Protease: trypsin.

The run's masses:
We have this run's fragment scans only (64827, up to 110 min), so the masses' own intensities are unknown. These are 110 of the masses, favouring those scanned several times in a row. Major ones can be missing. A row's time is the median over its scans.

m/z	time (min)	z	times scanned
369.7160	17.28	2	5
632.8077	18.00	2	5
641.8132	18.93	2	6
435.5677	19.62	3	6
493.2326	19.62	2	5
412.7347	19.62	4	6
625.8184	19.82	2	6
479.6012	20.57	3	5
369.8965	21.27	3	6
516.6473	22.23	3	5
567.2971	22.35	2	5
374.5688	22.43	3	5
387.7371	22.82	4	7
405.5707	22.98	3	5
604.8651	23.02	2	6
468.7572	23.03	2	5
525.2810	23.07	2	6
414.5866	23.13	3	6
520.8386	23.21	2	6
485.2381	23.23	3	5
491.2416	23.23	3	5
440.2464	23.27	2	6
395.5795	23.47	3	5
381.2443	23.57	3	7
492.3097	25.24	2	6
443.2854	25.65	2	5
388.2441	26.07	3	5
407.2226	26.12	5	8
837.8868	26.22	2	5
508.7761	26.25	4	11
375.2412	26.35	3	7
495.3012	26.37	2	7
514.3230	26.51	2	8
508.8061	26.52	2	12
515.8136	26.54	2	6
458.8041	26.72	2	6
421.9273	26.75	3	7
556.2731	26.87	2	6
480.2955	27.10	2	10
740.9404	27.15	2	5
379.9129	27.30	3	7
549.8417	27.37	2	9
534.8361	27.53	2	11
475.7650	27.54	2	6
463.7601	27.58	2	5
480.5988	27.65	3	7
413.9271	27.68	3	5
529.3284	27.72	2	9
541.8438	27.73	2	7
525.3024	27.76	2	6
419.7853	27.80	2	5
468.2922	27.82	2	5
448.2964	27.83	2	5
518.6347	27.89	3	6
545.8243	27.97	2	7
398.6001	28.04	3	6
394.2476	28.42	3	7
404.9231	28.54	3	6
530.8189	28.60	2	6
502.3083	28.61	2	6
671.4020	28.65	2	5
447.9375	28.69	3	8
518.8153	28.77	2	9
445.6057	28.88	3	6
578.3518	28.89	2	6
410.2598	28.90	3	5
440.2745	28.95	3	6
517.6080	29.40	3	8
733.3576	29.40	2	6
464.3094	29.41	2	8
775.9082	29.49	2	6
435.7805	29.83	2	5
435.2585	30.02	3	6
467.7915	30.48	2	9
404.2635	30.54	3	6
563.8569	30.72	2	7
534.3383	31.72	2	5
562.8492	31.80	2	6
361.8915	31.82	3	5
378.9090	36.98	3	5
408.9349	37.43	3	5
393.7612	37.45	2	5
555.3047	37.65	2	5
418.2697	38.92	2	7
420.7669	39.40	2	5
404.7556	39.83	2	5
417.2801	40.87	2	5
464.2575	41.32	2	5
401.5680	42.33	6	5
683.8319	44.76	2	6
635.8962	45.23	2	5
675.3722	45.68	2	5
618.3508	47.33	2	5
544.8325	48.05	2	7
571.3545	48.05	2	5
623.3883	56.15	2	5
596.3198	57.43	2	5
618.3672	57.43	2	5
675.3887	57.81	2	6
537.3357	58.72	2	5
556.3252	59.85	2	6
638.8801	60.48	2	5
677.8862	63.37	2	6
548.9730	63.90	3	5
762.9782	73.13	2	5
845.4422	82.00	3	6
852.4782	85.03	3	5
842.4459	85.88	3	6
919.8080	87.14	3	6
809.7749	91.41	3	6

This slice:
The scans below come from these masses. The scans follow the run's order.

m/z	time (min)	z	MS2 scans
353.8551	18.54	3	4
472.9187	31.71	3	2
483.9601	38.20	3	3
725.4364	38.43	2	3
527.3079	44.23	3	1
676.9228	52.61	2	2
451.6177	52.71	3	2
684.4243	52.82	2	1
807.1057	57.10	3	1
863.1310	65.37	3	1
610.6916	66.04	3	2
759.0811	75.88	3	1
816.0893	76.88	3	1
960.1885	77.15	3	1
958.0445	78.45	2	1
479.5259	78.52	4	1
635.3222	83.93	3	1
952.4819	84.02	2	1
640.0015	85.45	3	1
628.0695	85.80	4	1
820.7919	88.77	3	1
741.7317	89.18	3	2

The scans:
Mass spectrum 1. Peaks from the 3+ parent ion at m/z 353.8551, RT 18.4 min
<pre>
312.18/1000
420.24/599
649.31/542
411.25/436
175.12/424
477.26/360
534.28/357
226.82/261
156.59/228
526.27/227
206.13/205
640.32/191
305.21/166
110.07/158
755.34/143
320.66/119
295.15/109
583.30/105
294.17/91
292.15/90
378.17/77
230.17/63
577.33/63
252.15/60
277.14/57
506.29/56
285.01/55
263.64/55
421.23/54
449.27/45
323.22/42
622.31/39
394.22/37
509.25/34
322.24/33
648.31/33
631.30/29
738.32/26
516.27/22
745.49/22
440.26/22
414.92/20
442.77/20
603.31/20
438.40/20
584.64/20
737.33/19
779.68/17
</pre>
Explained peaks: {"175.12": "y1 +R", "312.18": "y2 +H", "156.59": "y2^2+", "411.25": "y3 +V", "206.13": "y3^2+", "526.27": "y4 +D", "263.64": "y4^2+", "583.30": "y5 +G", "292.15": "y5^2+", "640.32": "y6 +G", "320.66": "y6^2+", "420.24": "b1 +(+304.21)-N(+0.98)", "477.26": "b2 +G", "534.28": "b3 +G", "649.31": "b4 +D", "294.17": "y2-H2O", "295.15": "y2-NH3", "394.22": "y3-NH3", "509.25": "y4-NH3", "622.31": "y6-H2O", "516.27": "b3-H2O", "631.30": "b4-H2O", "449.27": "a2", "506.29": "a3", "110.07": "immonium H", "305.21": "cleaved tag"}
Best candidate: (+304.21)-N(+0.98)GGDVHR (99%)

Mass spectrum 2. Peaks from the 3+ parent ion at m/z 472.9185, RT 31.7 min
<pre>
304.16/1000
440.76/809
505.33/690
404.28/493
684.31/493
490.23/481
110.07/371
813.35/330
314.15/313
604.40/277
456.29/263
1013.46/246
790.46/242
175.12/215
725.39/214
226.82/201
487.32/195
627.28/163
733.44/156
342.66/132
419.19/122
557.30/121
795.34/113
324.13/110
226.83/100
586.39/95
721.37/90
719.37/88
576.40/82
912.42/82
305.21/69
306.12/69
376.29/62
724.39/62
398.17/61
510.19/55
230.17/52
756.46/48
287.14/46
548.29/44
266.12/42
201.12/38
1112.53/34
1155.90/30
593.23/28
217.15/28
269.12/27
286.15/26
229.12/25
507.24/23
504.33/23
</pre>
Explained peaks: {"175.12": "y1 +R", "304.16": "y2 +E", "419.19": "y3 +D", "490.23": "y4 +A", "627.28": "y5 +H", "314.15": "y5^2+", "684.31": "y6 +G", "342.66": "y6^2+", "813.35": "y7 +E", "912.42": "y8 +V", "1013.46": "y9 +T", "507.24": "y9^2+", "404.28": "b1 +(+304.21)-V", "505.33": "b2 +T", "604.40": "b3 +V", "733.44": "b4 +E", "790.46": "b5 +G", "557.30": "b8^2+ +HAD", "286.15": "y2-H2O", "287.14": "y2-NH3", "795.34": "y7-H2O", "398.17": "y7-H2O^2+", "487.32": "b2-H2O", "586.39": "b3-H2O", "548.29": "b8-H2O^2+", "376.29": "a1", "576.40": "a3", "201.12": "int TV", "229.12": "int VE", "266.12": "int GHA", "306.12": "int EGH-H2O", "324.13": "int EGH", "110.07": "immonium H", "305.21": "cleaved tag"}
Best candidate: (+304.21)-VTVEGHADER (99%)

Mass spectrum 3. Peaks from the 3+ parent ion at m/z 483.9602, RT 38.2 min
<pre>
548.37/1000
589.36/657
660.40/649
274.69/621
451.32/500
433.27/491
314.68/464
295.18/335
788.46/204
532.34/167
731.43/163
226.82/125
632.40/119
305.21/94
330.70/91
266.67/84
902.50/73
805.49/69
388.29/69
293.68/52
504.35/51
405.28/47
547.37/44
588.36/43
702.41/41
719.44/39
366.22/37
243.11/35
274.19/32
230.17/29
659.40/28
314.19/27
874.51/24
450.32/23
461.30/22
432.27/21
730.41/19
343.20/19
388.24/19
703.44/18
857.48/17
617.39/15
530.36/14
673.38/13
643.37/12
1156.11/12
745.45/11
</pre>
Explained peaks: {"451.32": "y1 +K(+304.21)", "548.37": "y2 +P", "274.69": "y2^2+", "719.44": "y4 +GN", "433.27": "b1 +(+304.21)-Q", "532.34": "b2 +V", "589.36": "b3 +G", "660.40": "b4 +A", "731.43": "b5 +A", "788.46": "b6 +G", "902.50": "b7 +N", "530.36": "y2-H2O", "702.41": "y4-NH3", "643.37": "b4-NH3", "405.28": "a1", "504.35": "a2", "632.40": "a4", "703.44": "a5", "874.51": "a7", "243.11": "int AGN", "305.21": "cleaved tag"}
Best candidate: (+304.21)-QVGAAGNPK(+304.21) (99%)

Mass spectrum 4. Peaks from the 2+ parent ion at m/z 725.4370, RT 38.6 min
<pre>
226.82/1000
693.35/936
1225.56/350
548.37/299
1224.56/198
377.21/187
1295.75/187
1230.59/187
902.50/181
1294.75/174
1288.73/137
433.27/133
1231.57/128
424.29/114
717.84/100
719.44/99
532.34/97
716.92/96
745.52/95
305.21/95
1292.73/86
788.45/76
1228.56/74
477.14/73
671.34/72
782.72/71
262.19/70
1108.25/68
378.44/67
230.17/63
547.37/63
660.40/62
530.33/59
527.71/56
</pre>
The same neutral mass as scan 3, at another charge and at about the same time. Recurring here: that scan's b1, b2, b4, b6, b7, y2 and y4.
Explained peaks: {"548.37": "y2 +PK(+304.21)", "719.44": "y4 +GN", "433.27": "b1 +(+304.21)-Q", "532.34": "b2 +V", "660.40": "b4 +GA", "788.45": "b6 +AG", "902.50": "b7 +N", "716.92": "precursor-NH3^2+", "305.21": "cleaved tag"}
Best candidate: (+304.21)-QVGAAGNPK(+304.21) (99%)

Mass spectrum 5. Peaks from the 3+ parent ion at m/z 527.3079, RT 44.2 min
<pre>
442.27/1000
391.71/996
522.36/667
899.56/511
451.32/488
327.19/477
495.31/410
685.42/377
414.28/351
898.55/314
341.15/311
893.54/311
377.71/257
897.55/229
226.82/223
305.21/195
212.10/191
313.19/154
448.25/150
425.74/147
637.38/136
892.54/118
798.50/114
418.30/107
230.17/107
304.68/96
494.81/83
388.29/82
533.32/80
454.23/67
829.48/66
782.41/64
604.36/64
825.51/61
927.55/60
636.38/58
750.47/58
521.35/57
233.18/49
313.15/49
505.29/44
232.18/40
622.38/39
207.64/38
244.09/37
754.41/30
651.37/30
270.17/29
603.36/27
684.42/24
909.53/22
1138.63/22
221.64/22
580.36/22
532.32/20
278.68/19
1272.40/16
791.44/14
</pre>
Explained peaks: {"451.32": "y1 +K(+304.21)", "522.36": "y2 +A", "685.42": "y3 +Y", "798.50": "y4 +L", "927.55": "y5 +E", "442.27": "b1 +(+304.21)-H", "221.64": "b1^2+", "270.17": "b2^2+ +P", "327.19": "b3^2+ +N", "782.41": "b4 +E", "391.71": "b4^2+", "448.25": "b5^2+ +L", "909.53": "y5-H2O", "414.28": "a1", "754.41": "a4", "212.10": "int PN", "244.09": "int NE", "341.15": "int PNE", "454.23": "int PNEL", "305.21": "cleaved tag"}
Best candidate: (+304.21)-HPNELYAK(+304.21) (99%)

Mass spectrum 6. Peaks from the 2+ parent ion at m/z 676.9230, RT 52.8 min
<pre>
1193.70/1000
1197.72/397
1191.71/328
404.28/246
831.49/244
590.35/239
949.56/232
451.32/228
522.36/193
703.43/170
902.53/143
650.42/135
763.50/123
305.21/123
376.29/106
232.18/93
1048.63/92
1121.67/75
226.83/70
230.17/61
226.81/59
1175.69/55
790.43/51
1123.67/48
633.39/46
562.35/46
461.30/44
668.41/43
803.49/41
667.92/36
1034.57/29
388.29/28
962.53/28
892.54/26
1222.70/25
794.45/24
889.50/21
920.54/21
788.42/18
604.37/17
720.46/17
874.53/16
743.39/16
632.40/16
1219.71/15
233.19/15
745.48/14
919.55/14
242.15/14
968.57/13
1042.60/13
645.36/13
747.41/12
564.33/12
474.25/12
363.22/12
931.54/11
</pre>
Explained peaks: {"451.32": "y1 +K(+304.21)", "522.36": "y2 +A", "650.42": "y3 +Q", "763.50": "y4 +L", "892.54": "y5 +E", "949.56": "y6 +G", "404.28": "b1 +(+304.21)-V", "461.30": "b2 +G", "590.35": "b3 +E", "703.43": "b4 +L", "831.49": "b5 +Q", "902.53": "b6 +A", "632.40": "y3-H2O", "633.39": "y3-NH3", "874.53": "y5-H2O", "931.54": "y6-H2O", "376.29": "a1", "562.35": "a3", "667.92": "precursor-H2O^2+", "668.41": "precursor-NH3^2+", "242.15": "int LQ", "305.21": "cleaved tag"}
Best candidate: (+304.21)-VGELQAK(+304.21) (99%)

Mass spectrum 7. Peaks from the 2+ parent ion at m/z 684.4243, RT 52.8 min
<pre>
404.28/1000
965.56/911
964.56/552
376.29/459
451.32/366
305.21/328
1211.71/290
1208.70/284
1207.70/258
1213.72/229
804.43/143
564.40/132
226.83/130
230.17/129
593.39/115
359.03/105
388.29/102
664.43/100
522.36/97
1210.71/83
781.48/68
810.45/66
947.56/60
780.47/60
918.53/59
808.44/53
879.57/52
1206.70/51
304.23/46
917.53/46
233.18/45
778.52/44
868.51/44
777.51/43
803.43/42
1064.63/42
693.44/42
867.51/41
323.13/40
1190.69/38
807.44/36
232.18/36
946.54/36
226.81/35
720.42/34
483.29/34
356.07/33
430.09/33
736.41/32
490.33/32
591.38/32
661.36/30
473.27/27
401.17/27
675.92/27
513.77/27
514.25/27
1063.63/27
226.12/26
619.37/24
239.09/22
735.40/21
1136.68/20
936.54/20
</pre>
Explained peaks: {"451.32": "y1 +K(+304.21)", "564.40": "y2 +L", "693.44": "y3 +E", "780.47": "y4 +S", "867.51": "y5 +S", "964.56": "y6 +P", "404.28": "b1 +(+304.21)-V", "917.53": "b6", "946.54": "y6-H2O", "376.29": "a1", "401.17": "int PSSE", "514.25": "int PSSEL", "305.21": "cleaved tag", "868.51": "y5 M+1"}
Best candidate: (+304.21)-VPSSELK(+304.21) (99%)

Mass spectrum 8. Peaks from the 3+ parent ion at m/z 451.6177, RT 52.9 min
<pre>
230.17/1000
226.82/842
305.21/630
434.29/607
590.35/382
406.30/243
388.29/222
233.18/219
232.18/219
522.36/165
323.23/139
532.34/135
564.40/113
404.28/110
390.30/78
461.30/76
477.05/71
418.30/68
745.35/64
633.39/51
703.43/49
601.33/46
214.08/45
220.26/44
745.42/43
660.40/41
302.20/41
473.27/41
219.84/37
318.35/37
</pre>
Same neutral mass as scan 6, at another charge and at about the same time. Recurring here: scan 6's b1, b2, b3, b4 and y2.
Explained peaks: {"522.36": "y2 +AK(+304.21)", "404.28": "b1 +(+304.21)-V", "461.30": "b2 +G", "590.35": "b3 +E", "703.43": "b4 +L", "434.29": "y1-NH3", "633.39": "y3-NH3", "305.21": "cleaved tag"}
Best candidate: (+304.21)-VGELQAK(+304.21) (95%)

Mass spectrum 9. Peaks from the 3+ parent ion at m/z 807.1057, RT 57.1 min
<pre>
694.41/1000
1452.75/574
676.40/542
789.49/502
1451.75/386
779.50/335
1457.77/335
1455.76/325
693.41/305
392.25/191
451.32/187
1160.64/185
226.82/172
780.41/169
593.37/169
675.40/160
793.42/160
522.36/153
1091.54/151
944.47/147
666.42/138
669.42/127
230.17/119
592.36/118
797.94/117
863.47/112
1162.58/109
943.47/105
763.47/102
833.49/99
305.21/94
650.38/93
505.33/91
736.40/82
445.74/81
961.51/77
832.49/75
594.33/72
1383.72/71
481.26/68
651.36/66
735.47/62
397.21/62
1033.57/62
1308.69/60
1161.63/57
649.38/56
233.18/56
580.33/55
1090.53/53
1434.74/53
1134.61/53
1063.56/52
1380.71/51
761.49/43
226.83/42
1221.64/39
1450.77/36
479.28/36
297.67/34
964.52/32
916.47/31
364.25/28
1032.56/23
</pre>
Explained peaks: {"594.33": "y6", "297.67": "y6^2+", "863.47": "y9 +PTA", "964.52": "y10 +T", "1160.64": "y12 +PV", "736.40": "b4", "793.42": "b5 +G", "961.51": "b7 +PA", "305.21": "cleaved tag"}
Best candidate: (+304.21)-MTAQGPAVAQPVTPTAPPAPGR (90%)
Another precursor seems to contribute: (+304.21)-SSTAEYFAK(+304.21) [z=2] - y1 451.32, b2 479.28, y2 522.36, b3 580.33, b4 651.36, y3 669.42, b5 780.41, y4 832.49, b6 943.47, y6 1032.56, b7 1090.53

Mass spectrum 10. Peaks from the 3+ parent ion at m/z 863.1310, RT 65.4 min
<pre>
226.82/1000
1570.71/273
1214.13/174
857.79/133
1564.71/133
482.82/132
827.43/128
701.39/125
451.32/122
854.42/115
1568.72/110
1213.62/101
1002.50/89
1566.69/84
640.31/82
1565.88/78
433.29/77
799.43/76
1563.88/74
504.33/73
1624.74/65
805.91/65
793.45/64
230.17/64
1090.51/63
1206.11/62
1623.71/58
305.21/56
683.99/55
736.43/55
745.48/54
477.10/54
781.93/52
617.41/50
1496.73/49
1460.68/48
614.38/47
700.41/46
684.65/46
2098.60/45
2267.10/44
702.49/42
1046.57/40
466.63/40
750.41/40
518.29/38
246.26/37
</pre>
Explained peaks: {"701.39": "y6", "1002.50": "y8 +WD", "1460.68": "y13", "1623.71": "y14 +Y", "433.29": "b2^2+ +(+304.21)-K(+304.21)Q", "482.82": "b3^2+ +V", "700.41": "b7^2+", "793.45": "b9^2+ +AD", "305.21": "cleaved tag"}
Best candidate: (+304.21)-K(+304.21)QVYGTNADWDENGILR (90%)

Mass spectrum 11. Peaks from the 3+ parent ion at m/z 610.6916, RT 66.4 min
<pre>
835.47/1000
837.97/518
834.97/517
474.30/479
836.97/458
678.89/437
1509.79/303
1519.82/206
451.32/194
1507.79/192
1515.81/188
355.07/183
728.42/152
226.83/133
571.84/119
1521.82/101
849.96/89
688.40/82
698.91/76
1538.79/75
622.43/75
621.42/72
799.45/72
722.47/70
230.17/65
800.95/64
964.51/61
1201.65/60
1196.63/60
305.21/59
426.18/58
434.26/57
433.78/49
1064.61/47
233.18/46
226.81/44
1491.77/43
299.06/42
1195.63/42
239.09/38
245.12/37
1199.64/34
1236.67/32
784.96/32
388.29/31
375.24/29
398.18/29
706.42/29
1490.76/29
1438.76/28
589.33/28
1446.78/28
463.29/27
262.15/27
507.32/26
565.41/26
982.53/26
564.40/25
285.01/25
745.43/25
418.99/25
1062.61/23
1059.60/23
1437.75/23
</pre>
Explained peaks: {"262.15": "y2 +SR", "375.24": "y3 +L", "474.30": "y4 +V", "589.33": "y5 +D", "688.40": "y6 +V", "964.51": "y8 +FE", "698.91": "y9^2+ +K(+304.21)", "434.26": "b1 +(+304.21)-E", "433.78": "b2^2+ +K(+304.21)", "507.32": "b3^2+ +F", "571.84": "b4^2+ +E", "678.89": "b6^2+ +VD", "728.42": "b7^2+ +V", "784.96": "b8^2+ +L", "245.12": "y2-NH3", "305.21": "cleaved tag"}
Best candidate: (+304.21)-EK(+304.21)FEVDVLSR (99%)

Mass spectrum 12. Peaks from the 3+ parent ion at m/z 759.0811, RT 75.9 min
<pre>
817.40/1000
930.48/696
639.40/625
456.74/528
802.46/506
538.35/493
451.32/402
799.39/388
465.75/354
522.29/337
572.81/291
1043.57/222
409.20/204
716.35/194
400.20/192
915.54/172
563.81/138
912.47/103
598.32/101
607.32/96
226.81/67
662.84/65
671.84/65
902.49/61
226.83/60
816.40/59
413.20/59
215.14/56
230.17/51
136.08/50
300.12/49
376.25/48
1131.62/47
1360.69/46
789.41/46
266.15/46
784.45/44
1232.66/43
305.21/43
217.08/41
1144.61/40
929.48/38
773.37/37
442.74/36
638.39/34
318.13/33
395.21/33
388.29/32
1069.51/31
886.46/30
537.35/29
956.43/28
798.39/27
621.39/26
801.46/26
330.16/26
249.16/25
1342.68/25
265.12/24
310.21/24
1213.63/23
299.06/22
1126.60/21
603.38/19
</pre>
Explained peaks: {"451.32": "y1 +K(+304.21)", "538.35": "y2 +S", "639.40": "y3 +T", "802.46": "y4 +Y", "915.54": "y5 +L", "1131.62": "y7 +SE", "1232.66": "y8 +T", "376.25": "b1 +(+304.21)-A", "716.35": "b5", "817.40": "b6 +T", "930.48": "b7 +I", "1043.57": "b8 +L", "1144.61": "b9 +T", "1360.69": "b11 +SE", "621.39": "y3-H2O", "784.45": "y4-H2O", "799.39": "b6-H2O", "912.47": "b7-H2O", "1126.60": "b9-H2O", "1213.63": "b10-H2O", "1342.68": "b11-H2O", "789.41": "a6", "902.49": "a7", "215.14": "int TI", "217.08": "int SE", "265.12": "int YT", "300.12": "int TSE-H2O", "318.13": "int TSE", "330.16": "int SEL", "136.08": "immonium Y", "305.21": "cleaved tag"}
Best candidate: (+304.21)-AGN(-17.03)GETILTSELYTSK(+304.21) (70%)

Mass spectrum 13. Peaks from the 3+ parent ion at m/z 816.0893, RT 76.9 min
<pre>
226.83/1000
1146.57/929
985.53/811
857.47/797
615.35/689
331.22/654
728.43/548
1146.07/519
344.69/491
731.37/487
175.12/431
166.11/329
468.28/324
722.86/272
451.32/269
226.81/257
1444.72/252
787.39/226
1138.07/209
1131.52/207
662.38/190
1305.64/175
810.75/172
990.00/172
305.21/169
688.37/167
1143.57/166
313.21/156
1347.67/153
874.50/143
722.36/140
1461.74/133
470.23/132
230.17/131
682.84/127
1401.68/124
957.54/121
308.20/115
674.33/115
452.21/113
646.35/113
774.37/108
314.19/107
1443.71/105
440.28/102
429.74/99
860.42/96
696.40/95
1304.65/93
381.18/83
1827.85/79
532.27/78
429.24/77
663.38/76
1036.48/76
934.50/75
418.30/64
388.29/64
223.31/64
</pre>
Explained peaks: {"175.12": "y1 +R", "331.22": "y2 +R", "166.11": "y2^2+", "688.37": "y5 +ELD", "344.69": "y5^2+", "682.84": "y11^2+", "1461.74": "y12 +P", "731.37": "y12^2+", "990.00": "y16^2+", "468.28": "b1 +(+304.21)-Y", "615.35": "b2 +F", "728.43": "b3 +I", "857.47": "b4 +E", "985.53": "b5 +Q", "313.21": "y2-H2O", "314.19": "y2-NH3", "674.33": "y11-NH3^2+", "1443.71": "y12-H2O", "722.36": "y12-H2O^2+", "722.86": "y12-NH3^2+", "440.28": "a1", "957.54": "a5", "308.20": "int PPL", "452.21": "int EQPP", "305.21": "cleaved tag"}
Best candidate: (+304.21)-YFIEQPPLTSYDELDRR (99%)

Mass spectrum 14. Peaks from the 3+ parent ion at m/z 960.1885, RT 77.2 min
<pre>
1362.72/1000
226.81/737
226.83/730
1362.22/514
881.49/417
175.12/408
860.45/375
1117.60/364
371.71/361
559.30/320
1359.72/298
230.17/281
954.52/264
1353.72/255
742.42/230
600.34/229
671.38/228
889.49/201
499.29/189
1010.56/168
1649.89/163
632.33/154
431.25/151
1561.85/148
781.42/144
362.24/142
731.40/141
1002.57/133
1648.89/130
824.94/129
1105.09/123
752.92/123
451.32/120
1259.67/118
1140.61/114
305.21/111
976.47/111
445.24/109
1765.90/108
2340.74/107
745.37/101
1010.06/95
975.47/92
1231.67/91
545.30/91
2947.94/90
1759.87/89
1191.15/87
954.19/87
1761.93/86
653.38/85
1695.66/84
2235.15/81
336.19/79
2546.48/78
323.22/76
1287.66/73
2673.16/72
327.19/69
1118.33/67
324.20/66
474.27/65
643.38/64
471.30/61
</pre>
Explained peaks: {"175.12": "y1 +R", "474.27": "y4 +ALD", "545.30": "y5 +A", "632.33": "y6 +S", "731.40": "y7 +V", "860.45": "y8 +E", "975.47": "y9 +D", "752.92": "y11^2+ +PK(+304.21)", "1561.85": "y12 +G", "781.42": "y12^2+", "1648.89": "y13 +S", "824.94": "y13^2+", "881.49": "y14^2+ +L", "362.24": "b1 +(+304.21)-G", "499.29": "b2 +H", "600.34": "b3 +T", "671.38": "b4 +A", "336.19": "b4^2+", "742.42": "b5 +A", "371.71": "b5^2+", "889.49": "b6 +F", "445.24": "b6^2+", "1002.57": "b7 +I", "1117.60": "b8 +D", "559.30": "b8^2+", "1010.06": "b14^2+", "327.19": "b4-H2O^2+", "471.30": "a2", "954.19": "precursor-H2O^3+", "954.52": "precursor-NH3^3+", "305.21": "cleaved tag", "976.47": "y9 M+1", "1010.56": "b14^2+ M+1", "1649.89": "y13 M+1"}
Best candidate: (+304.21)-GHTAAFIDLSGPK(+304.21)DEVSAALDR (99%)

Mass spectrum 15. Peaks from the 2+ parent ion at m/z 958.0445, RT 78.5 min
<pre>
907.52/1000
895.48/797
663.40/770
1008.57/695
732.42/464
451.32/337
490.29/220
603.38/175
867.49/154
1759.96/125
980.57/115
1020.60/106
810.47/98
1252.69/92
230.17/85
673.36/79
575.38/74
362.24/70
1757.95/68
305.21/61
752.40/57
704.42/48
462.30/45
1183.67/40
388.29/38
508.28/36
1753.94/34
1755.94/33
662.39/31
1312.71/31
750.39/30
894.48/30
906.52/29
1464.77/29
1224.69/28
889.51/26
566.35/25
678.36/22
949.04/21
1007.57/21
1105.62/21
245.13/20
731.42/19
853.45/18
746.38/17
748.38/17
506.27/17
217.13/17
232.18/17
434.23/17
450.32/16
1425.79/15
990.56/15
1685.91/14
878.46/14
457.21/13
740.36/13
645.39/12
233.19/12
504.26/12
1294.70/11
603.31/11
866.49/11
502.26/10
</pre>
Explained peaks: {"451.32": "y1 +K(+304.21)", "566.35": "y2 +D", "663.40": "y3 +P", "810.47": "y4 +F", "907.52": "y5 +P", "1020.60": "y6 +I", "1183.67": "y7 +Y", "1312.71": "y8 +E", "1425.79": "y9 +I", "362.24": "b1 +(+304.21)-G", "490.29": "b2 +Q", "603.38": "b3 +I", "732.42": "b4 +E", "895.48": "b5 +Y", "1008.57": "b6 +I", "1105.62": "b7 +P", "1252.69": "b8 +F", "1464.77": "b10 +PD", "645.39": "y3-H2O", "889.51": "y5-H2O", "1294.70": "y8-H2O", "878.46": "b5-NH3", "990.56": "b6-H2O", "462.30": "a2", "575.38": "a3", "704.42": "a4", "867.49": "a5", "980.57": "a6", "1224.69": "a8", "949.04": "precursor-H2O^2+", "217.13": "int PF-CO", "245.13": "int PF", "457.21": "int PFPD", "305.21": "cleaved tag"}
Best candidate: (+304.21)-GQIEYIPFPDK(+304.21) (99%)

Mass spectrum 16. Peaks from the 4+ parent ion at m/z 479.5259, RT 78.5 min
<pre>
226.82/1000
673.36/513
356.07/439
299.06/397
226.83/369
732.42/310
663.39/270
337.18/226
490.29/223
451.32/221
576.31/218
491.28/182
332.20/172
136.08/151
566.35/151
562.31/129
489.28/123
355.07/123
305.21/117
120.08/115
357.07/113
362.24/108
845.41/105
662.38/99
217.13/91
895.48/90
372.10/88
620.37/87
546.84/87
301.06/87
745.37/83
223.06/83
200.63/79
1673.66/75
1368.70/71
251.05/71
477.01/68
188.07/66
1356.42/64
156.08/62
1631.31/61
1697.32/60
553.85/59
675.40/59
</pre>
Same neutral mass as scan 15, at another charge and at about the same time. The peaks in common include scan 15's b1, b2, b4, b5, y1, y2 and y3.
Explained peaks: {"451.32": "y1 +K(+304.21)", "566.35": "y2 +D", "663.39": "y3 +P", "332.20": "y3^2+", "362.24": "b1 +(+304.21)-G", "490.29": "b2 +Q", "732.42": "b4 +IE", "895.48": "b5 +Y", "120.08": "immonium F", "136.08": "immonium Y", "305.21": "cleaved tag"}
Best candidate: (+304.21)-GQIEYIPFPDK(+304.21) (99%)

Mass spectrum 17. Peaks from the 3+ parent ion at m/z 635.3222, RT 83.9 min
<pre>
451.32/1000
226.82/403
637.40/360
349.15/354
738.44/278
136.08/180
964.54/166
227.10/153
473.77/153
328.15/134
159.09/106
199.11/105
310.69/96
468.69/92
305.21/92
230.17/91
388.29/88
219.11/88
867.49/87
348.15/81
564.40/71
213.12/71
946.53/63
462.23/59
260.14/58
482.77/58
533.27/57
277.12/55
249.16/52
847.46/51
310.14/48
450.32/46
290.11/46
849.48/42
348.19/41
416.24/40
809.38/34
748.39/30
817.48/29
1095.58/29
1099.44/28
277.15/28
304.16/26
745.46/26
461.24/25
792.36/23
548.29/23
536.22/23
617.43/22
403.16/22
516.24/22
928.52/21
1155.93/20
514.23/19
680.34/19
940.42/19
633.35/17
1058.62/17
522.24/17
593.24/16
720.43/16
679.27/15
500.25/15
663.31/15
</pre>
Explained peaks: {"451.32": "y1 +K(+304.21)", "637.40": "y2 +W", "738.44": "y3 +T", "867.49": "y4 +E", "964.54": "y5 +P", "482.77": "y5^2+", "1095.58": "y6 +M", "548.29": "y6^2+", "349.15": "b3 +NAY", "462.23": "b4 +I", "533.27": "b5 +A", "680.34": "b6 +F", "809.38": "b7 +E", "940.42": "b8 +M", "310.69": "y2-NH3^2+", "720.43": "y3-H2O", "849.48": "y4-H2O", "946.53": "y5-H2O", "473.77": "y5-H2O^2+", "516.24": "b5-NH3", "663.31": "b6-NH3", "792.36": "b7-NH3", "199.11": "int PE-CO", "219.11": "int AF", "227.10": "int PE", "249.16": "int YI-CO", "277.12": "int FE", "277.15": "int YI", "310.14": "int PET-H2O", "328.15": "int PET", "348.15": "int AFE", "348.19": "int AYI", "461.24": "int IAFE", "514.23": "int PETW", "136.08": "immonium Y", "159.09": "immonium W", "305.21": "cleaved tag"}
Best candidate: NAYIAFEMPETWK(+304.21) (99%)

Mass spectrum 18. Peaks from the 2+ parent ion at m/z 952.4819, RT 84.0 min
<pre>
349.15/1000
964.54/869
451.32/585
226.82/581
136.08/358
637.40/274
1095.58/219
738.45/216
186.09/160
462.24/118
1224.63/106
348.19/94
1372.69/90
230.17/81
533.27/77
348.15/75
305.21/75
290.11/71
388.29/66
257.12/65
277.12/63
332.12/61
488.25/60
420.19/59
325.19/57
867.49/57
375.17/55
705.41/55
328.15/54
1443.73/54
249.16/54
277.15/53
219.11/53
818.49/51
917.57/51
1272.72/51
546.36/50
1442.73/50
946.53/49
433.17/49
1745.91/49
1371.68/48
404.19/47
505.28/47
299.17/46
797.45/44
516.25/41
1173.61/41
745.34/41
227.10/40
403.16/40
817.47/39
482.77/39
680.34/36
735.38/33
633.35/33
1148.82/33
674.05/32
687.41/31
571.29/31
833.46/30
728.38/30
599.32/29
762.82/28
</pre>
The same neutral mass as scan 17, at another charge and at about the same time. Shared peaks include scan 17's b5, b6, y1, y2, y3, y4, y5 and y6.
Explained peaks: {"451.32": "y1 +K(+304.21)", "637.40": "y2 +W", "738.45": "y3 +T", "867.49": "y4 +E", "964.54": "y5 +P", "1095.58": "y6 +M", "1224.63": "y7 +E", "1371.68": "y8 +F", "1442.73": "y9 +A", "186.09": "b2 +NA", "349.15": "b3 +Y", "462.24": "b4 +I", "533.27": "b5 +A", "680.34": "b6 +F", "946.53": "y5-H2O", "332.12": "b3-NH3", "516.25": "b5-NH3", "505.28": "a5", "219.11": "int AF", "227.10": "int PE", "249.16": "int YI-CO", "277.12": "int FE", "277.15": "int YI", "328.15": "int PET", "348.15": "int AFE", "348.19": "int AYI", "136.08": "immonium Y", "305.21": "cleaved tag", "1443.73": "y9 M+1"}
Best candidate: NAYIAFEMPETWK(+304.21) (99%)

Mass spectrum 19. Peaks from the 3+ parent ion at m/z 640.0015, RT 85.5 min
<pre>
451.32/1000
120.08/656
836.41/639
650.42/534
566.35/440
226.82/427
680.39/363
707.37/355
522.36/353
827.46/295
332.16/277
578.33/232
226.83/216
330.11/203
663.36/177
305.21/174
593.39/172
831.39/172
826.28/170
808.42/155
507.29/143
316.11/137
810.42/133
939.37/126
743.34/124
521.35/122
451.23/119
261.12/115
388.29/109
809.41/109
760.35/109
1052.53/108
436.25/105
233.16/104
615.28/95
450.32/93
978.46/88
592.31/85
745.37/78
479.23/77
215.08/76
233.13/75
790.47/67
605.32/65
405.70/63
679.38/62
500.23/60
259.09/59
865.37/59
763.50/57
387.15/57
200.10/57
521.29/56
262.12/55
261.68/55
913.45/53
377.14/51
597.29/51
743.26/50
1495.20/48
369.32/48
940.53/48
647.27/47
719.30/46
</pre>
Explained peaks: {"451.32": "y1 +K(+304.21)", "566.35": "y2 +D", "680.39": "y3 +N", "827.46": "y4 +F", "940.53": "y5 +L", "500.23": "b5", "597.29": "b6 +P", "760.35": "b7 +Y", "831.39": "b8 +A", "978.46": "b9 +F", "663.36": "y3-NH3", "316.11": "int AED", "332.16": "int APY", "377.14": "int FND", "387.15": "int AEDA", "479.23": "int PYAF", "592.31": "int PYAFL", "120.08": "immonium F", "305.21": "cleaved tag"}
Best candidate: IAEDAPYAFLFNDK(+304.21) (99%)

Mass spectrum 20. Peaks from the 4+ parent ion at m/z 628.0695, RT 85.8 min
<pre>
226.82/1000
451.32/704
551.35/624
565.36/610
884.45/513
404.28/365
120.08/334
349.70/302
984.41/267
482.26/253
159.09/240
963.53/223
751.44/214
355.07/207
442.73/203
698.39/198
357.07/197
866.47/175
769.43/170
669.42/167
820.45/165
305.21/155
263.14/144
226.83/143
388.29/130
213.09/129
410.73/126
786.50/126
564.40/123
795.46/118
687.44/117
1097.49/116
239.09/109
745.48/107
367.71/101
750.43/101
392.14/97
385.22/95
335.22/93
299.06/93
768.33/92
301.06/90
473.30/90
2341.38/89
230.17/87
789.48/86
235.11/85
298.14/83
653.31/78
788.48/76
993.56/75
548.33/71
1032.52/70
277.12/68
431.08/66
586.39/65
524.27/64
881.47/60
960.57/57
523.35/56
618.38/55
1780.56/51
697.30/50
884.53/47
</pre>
Explained peaks: {"451.32": "y1 +K(+304.21)", "565.36": "y2 +N", "751.44": "y3 +W", "866.47": "y4 +D", "963.53": "y5 +P", "482.26": "y5^2+", "404.28": "b1 +(+304.21)-V", "551.35": "b2 +F", "698.39": "b3 +M(+15.99)", "769.43": "b4 +A", "884.45": "b5 +D", "548.33": "y2-NH3", "367.71": "y3-NH3^2+", "820.45": "b5-CH4SO", "523.35": "a2", "213.09": "int PD", "277.12": "int FE", "392.14": "int DFE", "120.08": "immonium F", "159.09": "immonium W", "305.21": "cleaved tag"}
Best candidate: (+304.21)-VFM(+15.99)ADFEDSLAPDWNK(+304.21) (99%)

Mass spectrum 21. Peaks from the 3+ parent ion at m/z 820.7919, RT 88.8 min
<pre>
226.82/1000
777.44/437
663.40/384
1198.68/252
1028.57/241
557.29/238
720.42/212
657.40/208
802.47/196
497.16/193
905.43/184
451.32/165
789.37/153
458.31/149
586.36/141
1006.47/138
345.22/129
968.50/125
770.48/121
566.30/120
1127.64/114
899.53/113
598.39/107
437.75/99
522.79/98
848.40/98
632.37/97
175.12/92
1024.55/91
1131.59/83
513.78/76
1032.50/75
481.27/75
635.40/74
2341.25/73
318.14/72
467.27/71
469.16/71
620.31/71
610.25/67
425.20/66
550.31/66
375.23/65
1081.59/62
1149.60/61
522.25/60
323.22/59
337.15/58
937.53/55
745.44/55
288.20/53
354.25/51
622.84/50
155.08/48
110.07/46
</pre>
Explained peaks: {"175.12": "y1 +R", "288.20": "y2 +I", "345.22": "y3 +G", "458.31": "y4 +L", "586.36": "y5 +Q", "657.40": "y6 +A", "770.48": "y7 +L", "899.53": "y8 +E", "1028.57": "y9 +E", "1127.64": "y10 +V", "1198.68": "y11 +A", "550.31": "b3 +(+304.21)-STG", "663.40": "b4 +I", "720.42": "b5 +G", "777.44": "b6 +G", "1149.60": "b10", "1131.59": "b10-H2O", "635.40": "a4", "557.29": "int PSTSIA"}
Best candidate: (+304.21)-STGIGGPSTSIAVEELAQLGIR (99%)

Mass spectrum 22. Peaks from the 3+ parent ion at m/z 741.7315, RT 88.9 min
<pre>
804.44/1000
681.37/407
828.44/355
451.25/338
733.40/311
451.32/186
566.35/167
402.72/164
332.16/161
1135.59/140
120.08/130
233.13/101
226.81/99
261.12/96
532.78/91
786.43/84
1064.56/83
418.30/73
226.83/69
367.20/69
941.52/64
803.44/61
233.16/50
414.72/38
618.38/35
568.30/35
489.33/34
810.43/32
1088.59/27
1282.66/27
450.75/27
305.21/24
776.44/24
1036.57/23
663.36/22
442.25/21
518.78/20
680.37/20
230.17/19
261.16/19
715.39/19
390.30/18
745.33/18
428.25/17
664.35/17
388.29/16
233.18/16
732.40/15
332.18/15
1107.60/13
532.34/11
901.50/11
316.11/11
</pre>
Explained peaks: {"451.32": "y1 +K(+304.21)", "566.35": "y2 +D", "681.37": "y3 +N(+0.98)", "828.44": "y4 +F", "414.72": "y4^2+", "941.52": "y5 +L", "1088.59": "y6 +F", "418.30": "b1 +(+304.21)-I", "489.33": "b2 +A", "618.38": "b3 +E", "733.40": "b4 +D", "804.44": "b5 +A", "901.50": "b6 +P", "1064.56": "b7 +Y", "1135.59": "b8 +A", "1282.66": "b9 +F", "663.36": "y3-H2O", "664.35": "y3-NH3", "332.18": "y3-H2O^2+", "810.43": "y4-H2O", "715.39": "b4-H2O", "786.43": "b5-H2O", "390.30": "a1", "776.44": "a5", "1036.57": "a7", "1107.60": "a8", "233.13": "int PY-CO", "233.16": "int FL-CO", "261.12": "int PY", "261.16": "int FL", "316.11": "int AED", "332.16": "int APY", "120.08": "immonium F", "305.21": "cleaved tag"}
Best candidate: (+304.21)-IAEDAPYAFLFN(+0.98)DK(+304.21) (99%)

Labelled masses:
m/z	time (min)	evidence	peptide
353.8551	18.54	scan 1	(+304.21)-N(+0.98)GGDVHR
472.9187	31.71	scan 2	(+304.21)-VTVEGHADER
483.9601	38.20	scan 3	(+304.21)-QVGAAGNPK(+304.21)
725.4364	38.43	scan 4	(+304.21)-QVGAAGNPK(+304.21)
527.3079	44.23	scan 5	(+304.21)-HPNELYAK(+304.21)
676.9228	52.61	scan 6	(+304.21)-VGELQAK(+304.21)
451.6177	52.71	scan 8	(+304.21)-VGELQAK(+304.21)
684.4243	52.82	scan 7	(+304.21)-VPSSELK(+304.21)
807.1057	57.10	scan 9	(+304.21)-MTAQGPAVAQPVTPTAPPAPGR
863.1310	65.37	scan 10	(+304.21)-K(+304.21)QVYGTNADWDENGILR
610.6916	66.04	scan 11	(+304.21)-EK(+304.21)FEVDVLSR
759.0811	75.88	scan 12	(+304.21)-AGN(-17.03)GETILTSELYTSK(+304.21) (uncertain)
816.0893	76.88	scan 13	(+304.21)-YFIEQPPLTSYDELDRR
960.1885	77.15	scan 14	(+304.21)-GHTAAFIDLSGPK(+304.21)DEVSAALDR
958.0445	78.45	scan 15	(+304.21)-GQIEYIPFPDK(+304.21)
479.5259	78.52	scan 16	(+304.21)-GQIEYIPFPDK(+304.21)
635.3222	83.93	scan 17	NAYIAFEMPETWK(+304.21)
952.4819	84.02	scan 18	NAYIAFEMPETWK(+304.21)
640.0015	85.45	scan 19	IAEDAPYAFLFNDK(+304.21)
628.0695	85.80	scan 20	(+304.21)-VFM(+15.99)ADFEDSLAPDWNK(+304.21)
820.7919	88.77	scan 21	(+304.21)-STGIGGPSTSIAVEELAQLGIR
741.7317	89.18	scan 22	(+304.21)-IAEDAPYAFLFN(+0.98)DK(+304.21)